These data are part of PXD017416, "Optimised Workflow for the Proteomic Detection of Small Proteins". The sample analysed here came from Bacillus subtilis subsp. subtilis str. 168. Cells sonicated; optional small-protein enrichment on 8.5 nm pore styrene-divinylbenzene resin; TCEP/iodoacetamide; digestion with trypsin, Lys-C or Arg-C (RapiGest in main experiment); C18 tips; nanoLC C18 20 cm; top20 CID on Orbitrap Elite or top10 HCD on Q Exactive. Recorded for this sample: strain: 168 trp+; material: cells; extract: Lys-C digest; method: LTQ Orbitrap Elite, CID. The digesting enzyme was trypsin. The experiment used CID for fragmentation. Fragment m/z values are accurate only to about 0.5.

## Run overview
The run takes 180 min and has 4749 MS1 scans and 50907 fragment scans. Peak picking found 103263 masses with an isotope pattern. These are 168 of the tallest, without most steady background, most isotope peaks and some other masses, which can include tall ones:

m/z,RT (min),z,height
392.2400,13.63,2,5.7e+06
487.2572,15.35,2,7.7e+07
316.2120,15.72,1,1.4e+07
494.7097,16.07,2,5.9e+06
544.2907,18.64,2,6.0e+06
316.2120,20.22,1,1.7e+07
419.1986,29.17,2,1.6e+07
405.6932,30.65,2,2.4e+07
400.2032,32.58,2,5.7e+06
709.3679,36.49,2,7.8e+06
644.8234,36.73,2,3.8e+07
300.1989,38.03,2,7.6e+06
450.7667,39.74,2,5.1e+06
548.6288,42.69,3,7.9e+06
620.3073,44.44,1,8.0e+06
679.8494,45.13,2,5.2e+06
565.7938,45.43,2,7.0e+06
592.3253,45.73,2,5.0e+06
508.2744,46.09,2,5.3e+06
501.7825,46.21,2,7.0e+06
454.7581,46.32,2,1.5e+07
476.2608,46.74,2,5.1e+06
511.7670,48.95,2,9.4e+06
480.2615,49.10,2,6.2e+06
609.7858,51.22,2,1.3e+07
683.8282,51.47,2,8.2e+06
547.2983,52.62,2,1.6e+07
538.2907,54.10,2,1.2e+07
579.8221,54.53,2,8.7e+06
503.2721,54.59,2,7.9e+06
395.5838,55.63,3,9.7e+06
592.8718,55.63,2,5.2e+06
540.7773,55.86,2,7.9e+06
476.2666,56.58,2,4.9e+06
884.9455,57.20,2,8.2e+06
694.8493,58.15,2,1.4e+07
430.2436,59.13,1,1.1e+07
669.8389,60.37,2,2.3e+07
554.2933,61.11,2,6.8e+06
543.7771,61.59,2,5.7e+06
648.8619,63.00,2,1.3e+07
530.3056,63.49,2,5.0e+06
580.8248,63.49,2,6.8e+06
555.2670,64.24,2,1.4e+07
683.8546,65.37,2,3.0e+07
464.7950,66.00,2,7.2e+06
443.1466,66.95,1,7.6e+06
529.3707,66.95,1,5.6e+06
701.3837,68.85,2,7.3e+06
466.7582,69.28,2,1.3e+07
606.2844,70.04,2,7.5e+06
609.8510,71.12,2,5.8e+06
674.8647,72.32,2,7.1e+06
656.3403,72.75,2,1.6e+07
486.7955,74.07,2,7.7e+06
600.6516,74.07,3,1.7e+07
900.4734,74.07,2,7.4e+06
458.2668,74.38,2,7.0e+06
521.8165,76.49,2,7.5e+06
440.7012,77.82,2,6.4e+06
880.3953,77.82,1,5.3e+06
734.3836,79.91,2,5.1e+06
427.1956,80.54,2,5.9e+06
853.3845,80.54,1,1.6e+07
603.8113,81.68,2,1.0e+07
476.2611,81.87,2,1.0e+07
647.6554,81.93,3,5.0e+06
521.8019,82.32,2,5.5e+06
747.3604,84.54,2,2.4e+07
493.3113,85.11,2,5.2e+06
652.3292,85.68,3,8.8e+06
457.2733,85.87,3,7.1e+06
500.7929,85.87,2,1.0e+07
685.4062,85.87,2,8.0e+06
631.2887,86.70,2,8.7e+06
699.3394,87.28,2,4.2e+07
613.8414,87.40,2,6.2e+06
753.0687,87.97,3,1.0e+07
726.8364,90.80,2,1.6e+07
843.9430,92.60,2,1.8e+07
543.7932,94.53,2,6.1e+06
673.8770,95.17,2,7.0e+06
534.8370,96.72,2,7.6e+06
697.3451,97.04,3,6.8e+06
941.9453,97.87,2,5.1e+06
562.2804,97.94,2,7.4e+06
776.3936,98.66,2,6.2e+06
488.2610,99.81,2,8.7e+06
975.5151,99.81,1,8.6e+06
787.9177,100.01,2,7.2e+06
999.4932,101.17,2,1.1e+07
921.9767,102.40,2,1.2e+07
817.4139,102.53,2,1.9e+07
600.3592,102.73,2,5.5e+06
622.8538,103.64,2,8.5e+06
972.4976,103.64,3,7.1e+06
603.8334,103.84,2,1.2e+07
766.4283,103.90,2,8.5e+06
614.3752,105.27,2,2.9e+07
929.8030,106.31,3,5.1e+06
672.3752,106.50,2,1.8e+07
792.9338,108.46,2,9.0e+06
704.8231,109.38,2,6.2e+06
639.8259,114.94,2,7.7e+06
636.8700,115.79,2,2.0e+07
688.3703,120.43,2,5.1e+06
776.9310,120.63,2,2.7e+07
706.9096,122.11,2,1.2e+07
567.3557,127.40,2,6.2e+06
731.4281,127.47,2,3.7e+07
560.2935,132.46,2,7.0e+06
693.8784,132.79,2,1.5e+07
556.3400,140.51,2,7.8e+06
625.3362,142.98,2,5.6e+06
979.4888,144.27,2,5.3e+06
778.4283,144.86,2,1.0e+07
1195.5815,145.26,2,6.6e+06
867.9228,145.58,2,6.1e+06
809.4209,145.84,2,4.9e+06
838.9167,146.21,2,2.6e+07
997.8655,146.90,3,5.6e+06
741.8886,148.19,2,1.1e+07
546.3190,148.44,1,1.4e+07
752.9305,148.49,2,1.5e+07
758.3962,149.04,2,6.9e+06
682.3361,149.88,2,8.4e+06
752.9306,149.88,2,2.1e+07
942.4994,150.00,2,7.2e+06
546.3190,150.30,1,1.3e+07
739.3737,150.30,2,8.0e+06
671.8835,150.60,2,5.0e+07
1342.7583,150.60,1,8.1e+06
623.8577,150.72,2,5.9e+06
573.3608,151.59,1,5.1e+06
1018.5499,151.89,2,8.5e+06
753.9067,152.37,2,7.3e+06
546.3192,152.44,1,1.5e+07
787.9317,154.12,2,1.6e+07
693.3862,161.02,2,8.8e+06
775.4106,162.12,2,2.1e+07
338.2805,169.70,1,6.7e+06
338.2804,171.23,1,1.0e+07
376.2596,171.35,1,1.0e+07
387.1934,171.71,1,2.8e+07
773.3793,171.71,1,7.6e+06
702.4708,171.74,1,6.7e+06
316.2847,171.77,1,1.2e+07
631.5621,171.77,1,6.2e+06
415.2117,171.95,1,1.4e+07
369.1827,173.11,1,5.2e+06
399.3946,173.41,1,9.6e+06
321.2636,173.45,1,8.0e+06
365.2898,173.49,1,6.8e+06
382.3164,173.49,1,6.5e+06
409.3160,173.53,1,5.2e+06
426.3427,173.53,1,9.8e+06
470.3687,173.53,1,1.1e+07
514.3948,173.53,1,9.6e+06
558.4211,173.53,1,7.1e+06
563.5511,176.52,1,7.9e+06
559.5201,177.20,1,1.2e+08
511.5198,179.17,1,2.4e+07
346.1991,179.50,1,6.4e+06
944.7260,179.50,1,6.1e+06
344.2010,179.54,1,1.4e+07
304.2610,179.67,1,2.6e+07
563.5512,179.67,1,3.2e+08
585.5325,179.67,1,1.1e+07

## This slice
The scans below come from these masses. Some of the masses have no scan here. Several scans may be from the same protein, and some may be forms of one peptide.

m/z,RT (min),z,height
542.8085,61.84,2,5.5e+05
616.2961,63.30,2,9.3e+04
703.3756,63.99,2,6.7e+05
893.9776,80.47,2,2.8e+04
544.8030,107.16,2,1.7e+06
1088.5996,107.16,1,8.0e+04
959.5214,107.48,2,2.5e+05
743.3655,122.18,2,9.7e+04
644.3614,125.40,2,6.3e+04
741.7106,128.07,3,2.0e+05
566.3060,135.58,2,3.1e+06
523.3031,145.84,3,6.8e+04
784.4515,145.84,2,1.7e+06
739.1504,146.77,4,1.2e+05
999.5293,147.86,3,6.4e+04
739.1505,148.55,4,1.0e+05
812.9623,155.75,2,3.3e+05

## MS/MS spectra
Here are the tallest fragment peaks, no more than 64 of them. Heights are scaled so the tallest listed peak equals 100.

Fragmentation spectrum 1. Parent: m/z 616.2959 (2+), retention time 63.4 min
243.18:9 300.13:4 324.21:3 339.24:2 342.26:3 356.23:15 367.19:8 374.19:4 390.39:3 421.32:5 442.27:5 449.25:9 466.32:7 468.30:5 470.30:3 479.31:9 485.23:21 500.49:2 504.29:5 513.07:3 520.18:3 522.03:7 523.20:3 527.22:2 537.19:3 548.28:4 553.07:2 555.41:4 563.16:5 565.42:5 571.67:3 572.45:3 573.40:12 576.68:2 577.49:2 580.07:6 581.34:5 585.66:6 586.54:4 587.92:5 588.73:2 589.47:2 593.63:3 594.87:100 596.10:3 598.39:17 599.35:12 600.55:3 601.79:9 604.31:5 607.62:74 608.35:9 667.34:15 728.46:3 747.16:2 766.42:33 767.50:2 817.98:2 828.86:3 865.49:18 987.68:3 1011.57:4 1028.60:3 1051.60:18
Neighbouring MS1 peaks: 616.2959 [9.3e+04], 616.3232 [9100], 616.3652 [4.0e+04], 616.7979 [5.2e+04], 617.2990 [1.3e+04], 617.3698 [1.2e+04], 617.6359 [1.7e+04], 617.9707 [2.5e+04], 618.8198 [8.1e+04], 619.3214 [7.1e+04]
Peak assignments:
a(2): 339.24
b(2): 367.19
b(3)-NH3: 449.25
b(3): 466.32
y(5): 504.29
b(4): 565.42
precursor-H2O(2+): 607.62
y(6): 667.34
b(5): 728.46
y(7): 766.42
y(7) isotope: 767.50
y(8): 865.49
b(8): 1028.60
y(9): 1051.60
Assignment: (carb)-HWVVYNADGK
Conf.: 85%

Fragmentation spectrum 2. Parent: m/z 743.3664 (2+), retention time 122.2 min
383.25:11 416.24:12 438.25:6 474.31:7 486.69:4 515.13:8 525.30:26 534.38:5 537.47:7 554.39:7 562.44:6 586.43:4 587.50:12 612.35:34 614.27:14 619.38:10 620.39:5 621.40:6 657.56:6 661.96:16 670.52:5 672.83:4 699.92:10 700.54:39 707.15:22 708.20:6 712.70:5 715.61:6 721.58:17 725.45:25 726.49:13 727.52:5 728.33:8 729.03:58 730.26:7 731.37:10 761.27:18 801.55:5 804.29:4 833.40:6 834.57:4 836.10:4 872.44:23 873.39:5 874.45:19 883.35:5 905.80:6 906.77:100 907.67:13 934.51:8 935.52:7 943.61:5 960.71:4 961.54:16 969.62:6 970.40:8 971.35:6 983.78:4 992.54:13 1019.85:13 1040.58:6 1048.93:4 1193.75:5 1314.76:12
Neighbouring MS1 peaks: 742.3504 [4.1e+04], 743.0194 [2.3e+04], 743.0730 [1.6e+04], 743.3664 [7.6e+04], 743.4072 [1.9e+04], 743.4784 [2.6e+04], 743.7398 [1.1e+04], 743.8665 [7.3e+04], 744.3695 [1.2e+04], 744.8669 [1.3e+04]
Peak assignments:
b(3)-NH3: 383.25
y(3): 438.25
b(4): 515.13
y(4): 525.30
a(5): 586.43
y(5): 612.35
b(5): 614.27
y(6): 725.45
y(6) isotope: 726.49
b(6): 761.27
y(7): 872.44
y(7) isotope: 873.39
b(7): 874.45
b(8)-H2O: 943.61
b(8): 961.54
y(11): 1314.76
Assignment: (carb)-QLDDVFLSSYQK
Conf.: 90%

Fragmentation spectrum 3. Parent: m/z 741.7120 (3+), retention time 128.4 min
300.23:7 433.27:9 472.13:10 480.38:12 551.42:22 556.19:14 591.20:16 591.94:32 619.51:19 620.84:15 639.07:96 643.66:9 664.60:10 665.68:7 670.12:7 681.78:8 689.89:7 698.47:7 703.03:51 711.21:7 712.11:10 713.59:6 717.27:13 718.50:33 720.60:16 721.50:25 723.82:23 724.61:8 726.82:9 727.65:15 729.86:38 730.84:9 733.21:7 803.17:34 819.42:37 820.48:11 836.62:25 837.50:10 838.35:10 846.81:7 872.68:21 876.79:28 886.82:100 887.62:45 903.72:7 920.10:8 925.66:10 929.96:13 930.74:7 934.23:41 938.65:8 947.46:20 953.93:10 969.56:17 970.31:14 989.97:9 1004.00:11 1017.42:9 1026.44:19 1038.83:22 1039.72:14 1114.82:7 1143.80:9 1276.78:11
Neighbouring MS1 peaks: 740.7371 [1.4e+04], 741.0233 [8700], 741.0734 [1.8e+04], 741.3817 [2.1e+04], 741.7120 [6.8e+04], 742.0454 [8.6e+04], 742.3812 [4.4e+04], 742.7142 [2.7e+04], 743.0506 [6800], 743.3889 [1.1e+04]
Peak assignments:
y(3)-NH3: 300.23
b(4): 472.13
y(4): 480.38
y(5): 551.42
b(5): 619.51
y(12)(2+): 639.07
y(6): 664.60
y(13)(2+): 703.03
b(6): 718.50
y(7): 721.50
y(15)(2+): 803.17
b(7): 819.42
b(7) isotope: 820.48
y(8): 836.62
y(8) isotope: 837.50
b(16)(2+): 872.68
y(16)(2+): 876.79
y(17)(2+): 934.23
b(8) or y(9)-H2O: 947.46
b(17)(2+): 953.93
y(18)(2+): 969.56
b(18)(2+): 989.97
b(10): 1143.80
y(12): 1276.78
Assignment: (carb)-EIADFVTKPVDEDGIAYAVK
Conf.: 90%

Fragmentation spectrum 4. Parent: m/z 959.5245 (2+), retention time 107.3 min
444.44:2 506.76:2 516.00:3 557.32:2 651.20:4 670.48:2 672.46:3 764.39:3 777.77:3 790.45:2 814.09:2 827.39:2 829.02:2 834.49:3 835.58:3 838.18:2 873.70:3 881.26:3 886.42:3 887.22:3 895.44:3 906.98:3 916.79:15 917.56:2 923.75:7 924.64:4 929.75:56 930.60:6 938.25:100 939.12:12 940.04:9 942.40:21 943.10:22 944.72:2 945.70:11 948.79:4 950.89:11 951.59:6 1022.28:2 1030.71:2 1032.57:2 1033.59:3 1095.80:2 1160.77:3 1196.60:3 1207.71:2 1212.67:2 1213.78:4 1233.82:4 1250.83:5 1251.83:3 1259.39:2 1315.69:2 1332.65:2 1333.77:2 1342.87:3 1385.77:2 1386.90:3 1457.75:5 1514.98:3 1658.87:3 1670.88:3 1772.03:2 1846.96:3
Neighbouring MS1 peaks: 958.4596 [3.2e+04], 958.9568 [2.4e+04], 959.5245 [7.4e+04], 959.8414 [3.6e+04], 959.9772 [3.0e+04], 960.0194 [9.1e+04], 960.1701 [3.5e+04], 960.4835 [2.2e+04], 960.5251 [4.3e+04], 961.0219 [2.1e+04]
Peak assignments: no ion series assigned
Assignment: unidentified

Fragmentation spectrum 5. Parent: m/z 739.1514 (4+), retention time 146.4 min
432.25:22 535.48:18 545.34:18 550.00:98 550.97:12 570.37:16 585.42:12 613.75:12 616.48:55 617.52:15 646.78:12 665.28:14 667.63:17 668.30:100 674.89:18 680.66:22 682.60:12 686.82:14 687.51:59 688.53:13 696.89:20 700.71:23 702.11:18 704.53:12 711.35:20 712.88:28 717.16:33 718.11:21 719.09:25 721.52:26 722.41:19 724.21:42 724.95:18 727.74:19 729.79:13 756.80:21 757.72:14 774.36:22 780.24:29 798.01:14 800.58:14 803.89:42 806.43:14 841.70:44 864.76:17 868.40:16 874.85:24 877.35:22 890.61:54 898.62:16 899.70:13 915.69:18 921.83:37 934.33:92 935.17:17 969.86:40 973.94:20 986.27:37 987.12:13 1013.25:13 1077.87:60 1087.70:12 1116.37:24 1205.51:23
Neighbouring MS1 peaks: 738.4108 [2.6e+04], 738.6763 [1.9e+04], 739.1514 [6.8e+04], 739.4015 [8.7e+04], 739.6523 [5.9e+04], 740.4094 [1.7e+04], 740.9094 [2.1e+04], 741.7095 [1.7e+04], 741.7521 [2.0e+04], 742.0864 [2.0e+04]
Peak assignments:
y(4): 432.25
y(5): 545.34
b(10)(2+) or a(5): 570.37
y(6): 616.48
y(6) isotope: 617.52
y(7): 687.51
y(7) isotope: 688.53
b(6): 711.35
y(14)(2+): 724.21
y(8): 800.58
b(22)(3+): 803.89
b(7)-H2O: 806.43
b(23)(3+): 841.70
y(9): 915.69
b(16)(2+): 934.33
b(17)(2+): 969.86
b(19)(2+): 1077.87
y(11): 1087.70
b(22)(2+): 1205.51
Assignment: TNRLIIIDEANPRC(cam)SIATDIAALVADK
Conf.: 50%
Other possibilities: TNRLIIIDEANPRC(cam)SIATDIAAIVADK 50%
Mass alone cannot separate the I and L versions.

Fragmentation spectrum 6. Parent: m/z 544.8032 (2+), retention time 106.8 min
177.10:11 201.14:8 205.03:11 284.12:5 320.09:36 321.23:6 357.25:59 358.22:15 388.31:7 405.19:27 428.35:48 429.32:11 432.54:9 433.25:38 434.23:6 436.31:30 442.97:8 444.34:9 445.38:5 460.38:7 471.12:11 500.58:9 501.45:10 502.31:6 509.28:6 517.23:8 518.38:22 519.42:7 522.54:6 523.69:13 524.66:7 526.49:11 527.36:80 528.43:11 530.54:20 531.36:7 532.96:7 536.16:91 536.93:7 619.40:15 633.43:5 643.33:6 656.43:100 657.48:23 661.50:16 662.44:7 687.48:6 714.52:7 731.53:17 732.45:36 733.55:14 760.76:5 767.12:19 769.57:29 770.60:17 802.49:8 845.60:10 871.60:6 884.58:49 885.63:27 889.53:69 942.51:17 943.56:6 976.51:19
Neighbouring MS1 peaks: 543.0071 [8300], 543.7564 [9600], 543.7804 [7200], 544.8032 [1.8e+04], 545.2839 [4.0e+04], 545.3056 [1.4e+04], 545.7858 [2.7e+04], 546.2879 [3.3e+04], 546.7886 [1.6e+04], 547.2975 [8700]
Peak assignments:
a(2): 177.10
b(2): 205.03
b(3): 320.09
y(3): 357.25
y(3) isotope: 358.22
a(4): 405.19
y(4): 428.35
y(4) isotope: 429.32
b(4): 433.25
b(4) isotope: 434.23
y(8)(2+): 442.97
a(5): 518.38
precursor-H2O(2+): 536.16
a(6): 633.43
b(6)-H2O: 643.33
y(6): 656.43
y(6) isotope: 657.48
b(6): 661.50
b(6) isotope: 662.44
b(7)-H2O: 714.52
b(7): 732.45
b(7) isotope: 733.55
y(7): 769.57
y(7) isotope: 770.60
y(8): 884.58
y(8) isotope: 885.63
b(9): 942.51
b(9) isotope: 943.56
Assignment: GFDLLDAPIK
Conf.: 99%

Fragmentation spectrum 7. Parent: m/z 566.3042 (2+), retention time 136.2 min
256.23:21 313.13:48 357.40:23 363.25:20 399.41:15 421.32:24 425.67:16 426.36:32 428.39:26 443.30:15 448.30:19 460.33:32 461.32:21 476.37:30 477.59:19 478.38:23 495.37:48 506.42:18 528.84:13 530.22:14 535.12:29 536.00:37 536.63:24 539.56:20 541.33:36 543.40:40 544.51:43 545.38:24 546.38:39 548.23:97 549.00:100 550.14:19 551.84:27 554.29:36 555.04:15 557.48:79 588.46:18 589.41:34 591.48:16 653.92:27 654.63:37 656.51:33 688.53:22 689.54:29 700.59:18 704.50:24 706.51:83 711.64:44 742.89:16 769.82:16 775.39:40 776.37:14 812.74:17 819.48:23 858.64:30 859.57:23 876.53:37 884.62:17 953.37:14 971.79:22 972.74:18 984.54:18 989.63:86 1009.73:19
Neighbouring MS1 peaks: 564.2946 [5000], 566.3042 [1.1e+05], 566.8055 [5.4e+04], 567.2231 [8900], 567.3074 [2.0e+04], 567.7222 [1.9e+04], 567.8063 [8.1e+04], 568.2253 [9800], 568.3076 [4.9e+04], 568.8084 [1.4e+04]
Peak assignments:
y(3): 357.40
b(3): 363.25
y(4): 428.39
a(4): 448.30
b(4): 476.37
y(5): 543.40
precursor-H2O(2+): 557.48
b(5): 589.41
y(6): 656.51
b(6): 704.50
b(7): 775.39
b(7) isotope: 776.37
y(8): 884.62
Assignment: (carb)-GFDLLDAPIK
Conf.: 40%

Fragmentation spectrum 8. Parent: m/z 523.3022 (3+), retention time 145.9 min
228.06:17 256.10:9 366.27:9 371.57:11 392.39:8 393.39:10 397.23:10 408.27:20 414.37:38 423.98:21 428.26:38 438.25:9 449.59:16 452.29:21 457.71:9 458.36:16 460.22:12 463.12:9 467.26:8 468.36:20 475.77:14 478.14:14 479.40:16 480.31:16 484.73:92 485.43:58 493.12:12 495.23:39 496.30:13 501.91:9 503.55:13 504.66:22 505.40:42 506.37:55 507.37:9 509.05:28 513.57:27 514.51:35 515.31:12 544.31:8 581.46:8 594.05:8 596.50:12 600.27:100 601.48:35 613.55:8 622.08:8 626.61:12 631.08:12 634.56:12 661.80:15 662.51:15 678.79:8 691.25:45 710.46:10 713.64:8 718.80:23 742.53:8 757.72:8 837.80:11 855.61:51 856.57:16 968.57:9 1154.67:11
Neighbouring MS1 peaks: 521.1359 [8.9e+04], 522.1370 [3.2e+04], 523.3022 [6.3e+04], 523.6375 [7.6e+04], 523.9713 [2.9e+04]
Peak assignments:
y(4)-NH3: 397.23
y(4): 414.37
b(8)(2+): 428.26
b(9)(2+): 484.73
b(10)(2+): 513.57
y(6): 600.27
b(6): 613.55
b(12)(2+): 626.61
y(7): 713.64
b(14)(2+): 718.80
b(7): 742.53
b(8): 855.61
b(8) isotope: 856.57
b(9): 968.57
b(11): 1154.67
Assignment: IVSVTLELLGEPALN
Conf.: 90%

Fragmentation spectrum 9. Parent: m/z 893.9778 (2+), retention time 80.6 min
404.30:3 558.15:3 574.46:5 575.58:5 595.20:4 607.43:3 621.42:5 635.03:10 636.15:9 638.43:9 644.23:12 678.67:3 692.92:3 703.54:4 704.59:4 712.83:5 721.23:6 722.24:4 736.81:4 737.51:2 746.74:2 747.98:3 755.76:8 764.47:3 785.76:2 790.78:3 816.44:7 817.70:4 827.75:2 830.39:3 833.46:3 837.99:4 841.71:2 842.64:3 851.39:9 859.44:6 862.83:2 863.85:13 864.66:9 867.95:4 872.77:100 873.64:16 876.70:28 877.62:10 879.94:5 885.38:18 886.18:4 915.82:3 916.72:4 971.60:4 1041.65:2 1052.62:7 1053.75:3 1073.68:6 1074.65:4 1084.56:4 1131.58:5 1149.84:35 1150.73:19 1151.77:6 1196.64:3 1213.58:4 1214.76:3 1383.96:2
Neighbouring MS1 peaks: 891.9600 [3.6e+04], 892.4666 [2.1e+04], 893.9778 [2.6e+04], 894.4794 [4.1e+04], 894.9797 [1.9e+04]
Peak assignments:
y(4): 404.30
y(6): 574.46
y(12)-H2O(2+): 635.03
b(6): 638.43
y(12)(2+): 644.23
y(7): 703.54
b(15)-H2O(2+): 755.76
y(8): 816.44
b(8): 872.77
b(8) isotope: 873.64
precursor-H2O(2+): 885.38
b(9): 971.60
y(10): 1052.62
y(10) isotope: 1053.75
b(10): 1084.56
y(11): 1149.84
y(11) isotope: 1150.73
b(11): 1213.58
b(11) isotope: 1214.76
Assignment: (carb)-ATVADHPHVLEGIGSLK
Conf.: 85%

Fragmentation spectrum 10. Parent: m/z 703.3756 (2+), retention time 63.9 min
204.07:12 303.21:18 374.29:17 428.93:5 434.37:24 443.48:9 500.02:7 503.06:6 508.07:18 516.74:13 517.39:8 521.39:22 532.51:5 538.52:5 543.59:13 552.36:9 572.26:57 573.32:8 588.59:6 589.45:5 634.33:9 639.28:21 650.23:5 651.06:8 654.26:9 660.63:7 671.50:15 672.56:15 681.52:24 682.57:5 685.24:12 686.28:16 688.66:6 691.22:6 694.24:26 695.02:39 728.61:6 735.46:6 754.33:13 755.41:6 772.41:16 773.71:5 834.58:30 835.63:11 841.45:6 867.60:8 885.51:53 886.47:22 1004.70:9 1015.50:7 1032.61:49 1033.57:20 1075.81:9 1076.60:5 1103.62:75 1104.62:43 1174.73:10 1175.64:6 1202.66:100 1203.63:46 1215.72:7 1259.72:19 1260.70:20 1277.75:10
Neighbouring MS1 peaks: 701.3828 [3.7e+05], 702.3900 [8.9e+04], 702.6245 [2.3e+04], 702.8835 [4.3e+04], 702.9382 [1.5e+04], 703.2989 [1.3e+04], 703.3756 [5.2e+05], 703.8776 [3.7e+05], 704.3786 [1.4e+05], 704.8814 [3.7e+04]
Peak assignments:
y(2): 204.07
y(3): 303.21
y(4): 374.29
b(8)(2+): 443.48
y(5): 521.39
y(10)(2+): 532.51
b(5): 572.26
b(5) isotope: 573.32
y(6): 634.33
b(6)-NH3: 654.26
b(6): 671.50
precursor-H2O(2+): 694.24
y(7): 735.46
b(7)-H2O: 754.33
b(7): 772.41
y(8): 834.58
y(8) isotope: 835.63
b(8)-H2O: 867.60
b(8): 885.51
b(8) isotope: 886.47
b(9)-NH3: 1015.50
b(9): 1032.61
b(9) isotope: 1033.57
b(10): 1103.62
b(10) isotope: 1104.62
a(11): 1174.73
b(11): 1202.66
b(11) isotope: 1203.63
b(12): 1259.72
Assignment: REGNDVTLFAVGK
Conf.: 99%

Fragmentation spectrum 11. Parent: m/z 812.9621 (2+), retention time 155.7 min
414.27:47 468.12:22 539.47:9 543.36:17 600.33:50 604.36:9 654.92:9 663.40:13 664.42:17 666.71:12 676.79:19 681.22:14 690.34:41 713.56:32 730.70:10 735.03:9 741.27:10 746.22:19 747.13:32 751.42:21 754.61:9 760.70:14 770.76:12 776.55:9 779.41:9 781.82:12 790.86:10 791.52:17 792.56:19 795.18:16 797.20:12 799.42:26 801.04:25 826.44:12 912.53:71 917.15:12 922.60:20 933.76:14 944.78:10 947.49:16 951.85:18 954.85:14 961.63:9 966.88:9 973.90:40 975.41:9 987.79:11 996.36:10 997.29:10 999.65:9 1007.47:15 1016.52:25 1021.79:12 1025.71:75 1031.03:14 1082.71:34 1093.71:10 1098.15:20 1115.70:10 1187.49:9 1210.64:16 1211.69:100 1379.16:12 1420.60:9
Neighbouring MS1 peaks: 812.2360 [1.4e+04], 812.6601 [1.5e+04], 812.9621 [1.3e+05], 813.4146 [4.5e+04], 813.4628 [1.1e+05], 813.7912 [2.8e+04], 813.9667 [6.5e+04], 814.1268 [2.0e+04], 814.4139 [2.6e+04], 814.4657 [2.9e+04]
Peak assignments:
y(4): 414.27
y(5): 543.36
y(6): 600.33
y(7): 713.56
b(7): 799.42
y(8): 826.44
b(8): 912.53
b(9): 1025.71
b(10): 1082.71
b(11): 1211.69
Assignment: (cam)-IVSVTLELLGEPALN
Conf.: 35%

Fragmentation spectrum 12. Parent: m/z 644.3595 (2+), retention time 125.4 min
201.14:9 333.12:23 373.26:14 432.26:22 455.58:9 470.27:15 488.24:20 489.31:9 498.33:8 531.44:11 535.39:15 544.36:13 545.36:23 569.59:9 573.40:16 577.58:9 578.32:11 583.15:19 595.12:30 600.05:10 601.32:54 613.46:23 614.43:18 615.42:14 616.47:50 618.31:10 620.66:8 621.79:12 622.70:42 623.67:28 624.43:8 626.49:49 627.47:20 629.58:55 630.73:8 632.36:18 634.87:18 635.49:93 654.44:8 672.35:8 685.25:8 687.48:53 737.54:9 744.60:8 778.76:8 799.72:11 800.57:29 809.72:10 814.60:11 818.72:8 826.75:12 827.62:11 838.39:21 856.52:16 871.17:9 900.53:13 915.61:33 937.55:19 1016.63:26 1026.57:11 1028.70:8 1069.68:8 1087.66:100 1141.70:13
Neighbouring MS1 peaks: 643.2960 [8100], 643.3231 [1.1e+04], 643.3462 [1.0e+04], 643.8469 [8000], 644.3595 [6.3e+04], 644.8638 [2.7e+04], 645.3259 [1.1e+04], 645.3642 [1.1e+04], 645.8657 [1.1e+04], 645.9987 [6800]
Peak assignments:
b(2): 201.14
y(3): 333.12
b(4): 373.26
y(4): 432.26
b(5)-H2O: 470.27
b(5): 488.24
y(11)(2+): 544.36
y(5): 545.36
a(6): 573.40
b(6): 601.32
y(6): 616.47
precursor-H2O(2+): 635.49
b(7)-H2O: 654.44
b(7): 672.35
y(7): 687.48
y(8): 800.57
b(9): 856.52
y(9): 915.61
b(10)-H2O: 937.55
y(10): 1016.63
b(11): 1026.57
y(11)-H2O: 1069.68
y(11): 1087.66
b(12): 1141.70
Assignment: SIATDIAALVADK
Conf.: 50%
Other possibilities: SIATDIAAIVADK 50%
Mass alone cannot separate the I and L versions.

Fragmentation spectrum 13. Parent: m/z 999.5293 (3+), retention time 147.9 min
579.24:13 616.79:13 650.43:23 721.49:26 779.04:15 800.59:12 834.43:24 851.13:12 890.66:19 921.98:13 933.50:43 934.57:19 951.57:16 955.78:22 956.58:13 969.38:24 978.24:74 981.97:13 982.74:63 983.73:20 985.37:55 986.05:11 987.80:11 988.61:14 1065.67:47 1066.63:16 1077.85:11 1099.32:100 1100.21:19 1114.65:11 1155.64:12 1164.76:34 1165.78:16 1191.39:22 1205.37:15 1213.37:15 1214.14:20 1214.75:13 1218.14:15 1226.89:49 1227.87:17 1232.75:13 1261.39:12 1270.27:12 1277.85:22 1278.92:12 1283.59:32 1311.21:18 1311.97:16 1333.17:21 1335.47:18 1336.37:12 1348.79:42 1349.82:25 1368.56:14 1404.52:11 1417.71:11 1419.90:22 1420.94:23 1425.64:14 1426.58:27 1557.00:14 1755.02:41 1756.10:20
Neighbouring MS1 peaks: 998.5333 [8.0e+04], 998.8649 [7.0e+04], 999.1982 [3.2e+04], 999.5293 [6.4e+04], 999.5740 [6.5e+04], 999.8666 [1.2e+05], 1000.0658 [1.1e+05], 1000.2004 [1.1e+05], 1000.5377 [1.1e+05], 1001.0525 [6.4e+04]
Peak assignments:
y(8): 800.59
y(16)(2+): 851.13
b(16)(2+): 955.78
b(17)-H2O(2+): 981.97
y(20)(2+): 1065.67
b(19)(2+): 1099.32
b(20)(2+): 1155.64
b(10)-H2O: 1164.76
b(10)-H2O isotope: 1165.78
b(21)(2+): 1191.39
b(22)(2+): 1226.89
b(23)(2+): 1283.59
b(24)(2+): 1333.17
b(25)(2+): 1368.56
b(26)(2+): 1425.64
Assignment: (carb)-TNRLIIIDEANPRC(cam)SIATDIAALVADK
Conf.: 40%
Other possibilities: (carb)-TNRLIIIDEANPRC(cam)SIATDIAAIVADK 40%
Mass alone cannot separate the I and L versions.

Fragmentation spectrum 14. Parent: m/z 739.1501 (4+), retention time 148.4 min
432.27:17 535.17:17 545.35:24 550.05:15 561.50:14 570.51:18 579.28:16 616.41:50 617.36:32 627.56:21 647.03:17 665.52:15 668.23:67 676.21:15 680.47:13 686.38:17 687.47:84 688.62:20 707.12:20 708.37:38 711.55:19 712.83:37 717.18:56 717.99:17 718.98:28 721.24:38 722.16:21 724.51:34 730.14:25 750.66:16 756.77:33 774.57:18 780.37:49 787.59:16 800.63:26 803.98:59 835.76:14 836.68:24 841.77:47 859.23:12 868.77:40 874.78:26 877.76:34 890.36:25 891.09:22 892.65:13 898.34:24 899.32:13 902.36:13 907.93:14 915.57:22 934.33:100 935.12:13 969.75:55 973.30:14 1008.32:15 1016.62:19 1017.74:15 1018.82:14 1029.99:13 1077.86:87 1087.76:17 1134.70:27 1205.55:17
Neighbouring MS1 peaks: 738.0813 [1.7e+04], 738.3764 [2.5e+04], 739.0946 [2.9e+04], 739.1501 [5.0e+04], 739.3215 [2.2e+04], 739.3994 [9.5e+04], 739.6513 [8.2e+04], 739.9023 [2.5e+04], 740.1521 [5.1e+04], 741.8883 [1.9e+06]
Peak assignments:
y(4): 432.27
y(5): 545.35
b(10)(2+) or a(5): 570.51
y(6): 616.41
b(11)(2+): 627.56
b(12)(2+): 676.21
y(7): 687.47
y(7) isotope: 688.62
b(6): 711.55
y(14)(2+): 724.51
b(20)(3+): 756.77
y(8): 800.63
b(22)(3+): 803.98
b(23)(3+): 841.77
b(15)(2+): 877.76
y(9): 915.57
b(16)(2+): 934.33
b(17)(2+): 969.75
y(19)(2+): 1008.32
y(10): 1016.62
y(10) isotope: 1017.74
b(19)(2+): 1077.86
y(11): 1087.76
b(22)(2+): 1205.55
Assignment: TNRLIIIDEANPRC(cam)SIATDIAALVADK
Conf.: 50%
Other possibilities: TNRLIIIDEANPRC(cam)SIATDIAAIVADK 50%
Mass alone cannot separate the I and L versions.

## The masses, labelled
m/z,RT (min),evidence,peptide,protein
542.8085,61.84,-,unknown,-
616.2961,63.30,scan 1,(carb)-HWVVYNADGK,galM
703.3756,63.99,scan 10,REGNDVTLFAVGK,acoB
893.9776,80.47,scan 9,(carb)-ATVADHPHVLEGIGSLK,ykrA
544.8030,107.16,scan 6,GFDLLDAPIK,acoB
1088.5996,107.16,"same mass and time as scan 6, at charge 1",GFDLLDAPIK,acoB
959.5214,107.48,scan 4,unknown,-
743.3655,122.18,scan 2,(carb)-QLDDVFLSSYQK,galM
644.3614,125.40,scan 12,SIATDIAALVADK (I or L uncertain),acoB
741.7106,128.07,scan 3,(carb)-EIADFVTKPVDEDGIAYAVK,ykrA
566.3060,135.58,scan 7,(carb)-GFDLLDAPIK (only a guess),"acoB, if the peptide is right"
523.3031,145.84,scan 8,IVSVTLELLGEPALN,acoB
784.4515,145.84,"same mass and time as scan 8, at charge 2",IVSVTLELLGEPALN,acoB
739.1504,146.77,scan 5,TNRLIIIDEANPRC(cam)SIATDIAALVADK (I or L uncertain),acoB
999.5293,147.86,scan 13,(carb)-TNRLIIIDEANPRC(cam)SIATDIAALVADK (only a guess),"acoB, if the peptide is right"
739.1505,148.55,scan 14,TNRLIIIDEANPRC(cam)SIATDIAALVADK (I or L uncertain),acoB
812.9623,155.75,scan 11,(cam)-IVSVTLELLGEPALN (only a guess),"acoB, if the peptide is right"

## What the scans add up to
- Scans 1 and 2: 2 peptides of Aldose 1-epimerase (galM, P39840). These scans cover residues 228-239 and 267-276 of its 325 residues.
- Scans 3 and 9: 2 peptides of Putative phosphatase YkrA (ykrA, Q45494). These scans cover residues 111-127 and 232-251 of its 257 residues.
- Scans 5, 6, 8, 10, 12 and 14: 5 peptides of Acetoin:2,6-dichlorophenolindophenol oxidoreductase subunit beta (acoB, O34591). These scans cover residues 212-224, 266-302 and 328-342 of its 342 residues. Scans 7, 11 and 13 may belong here too.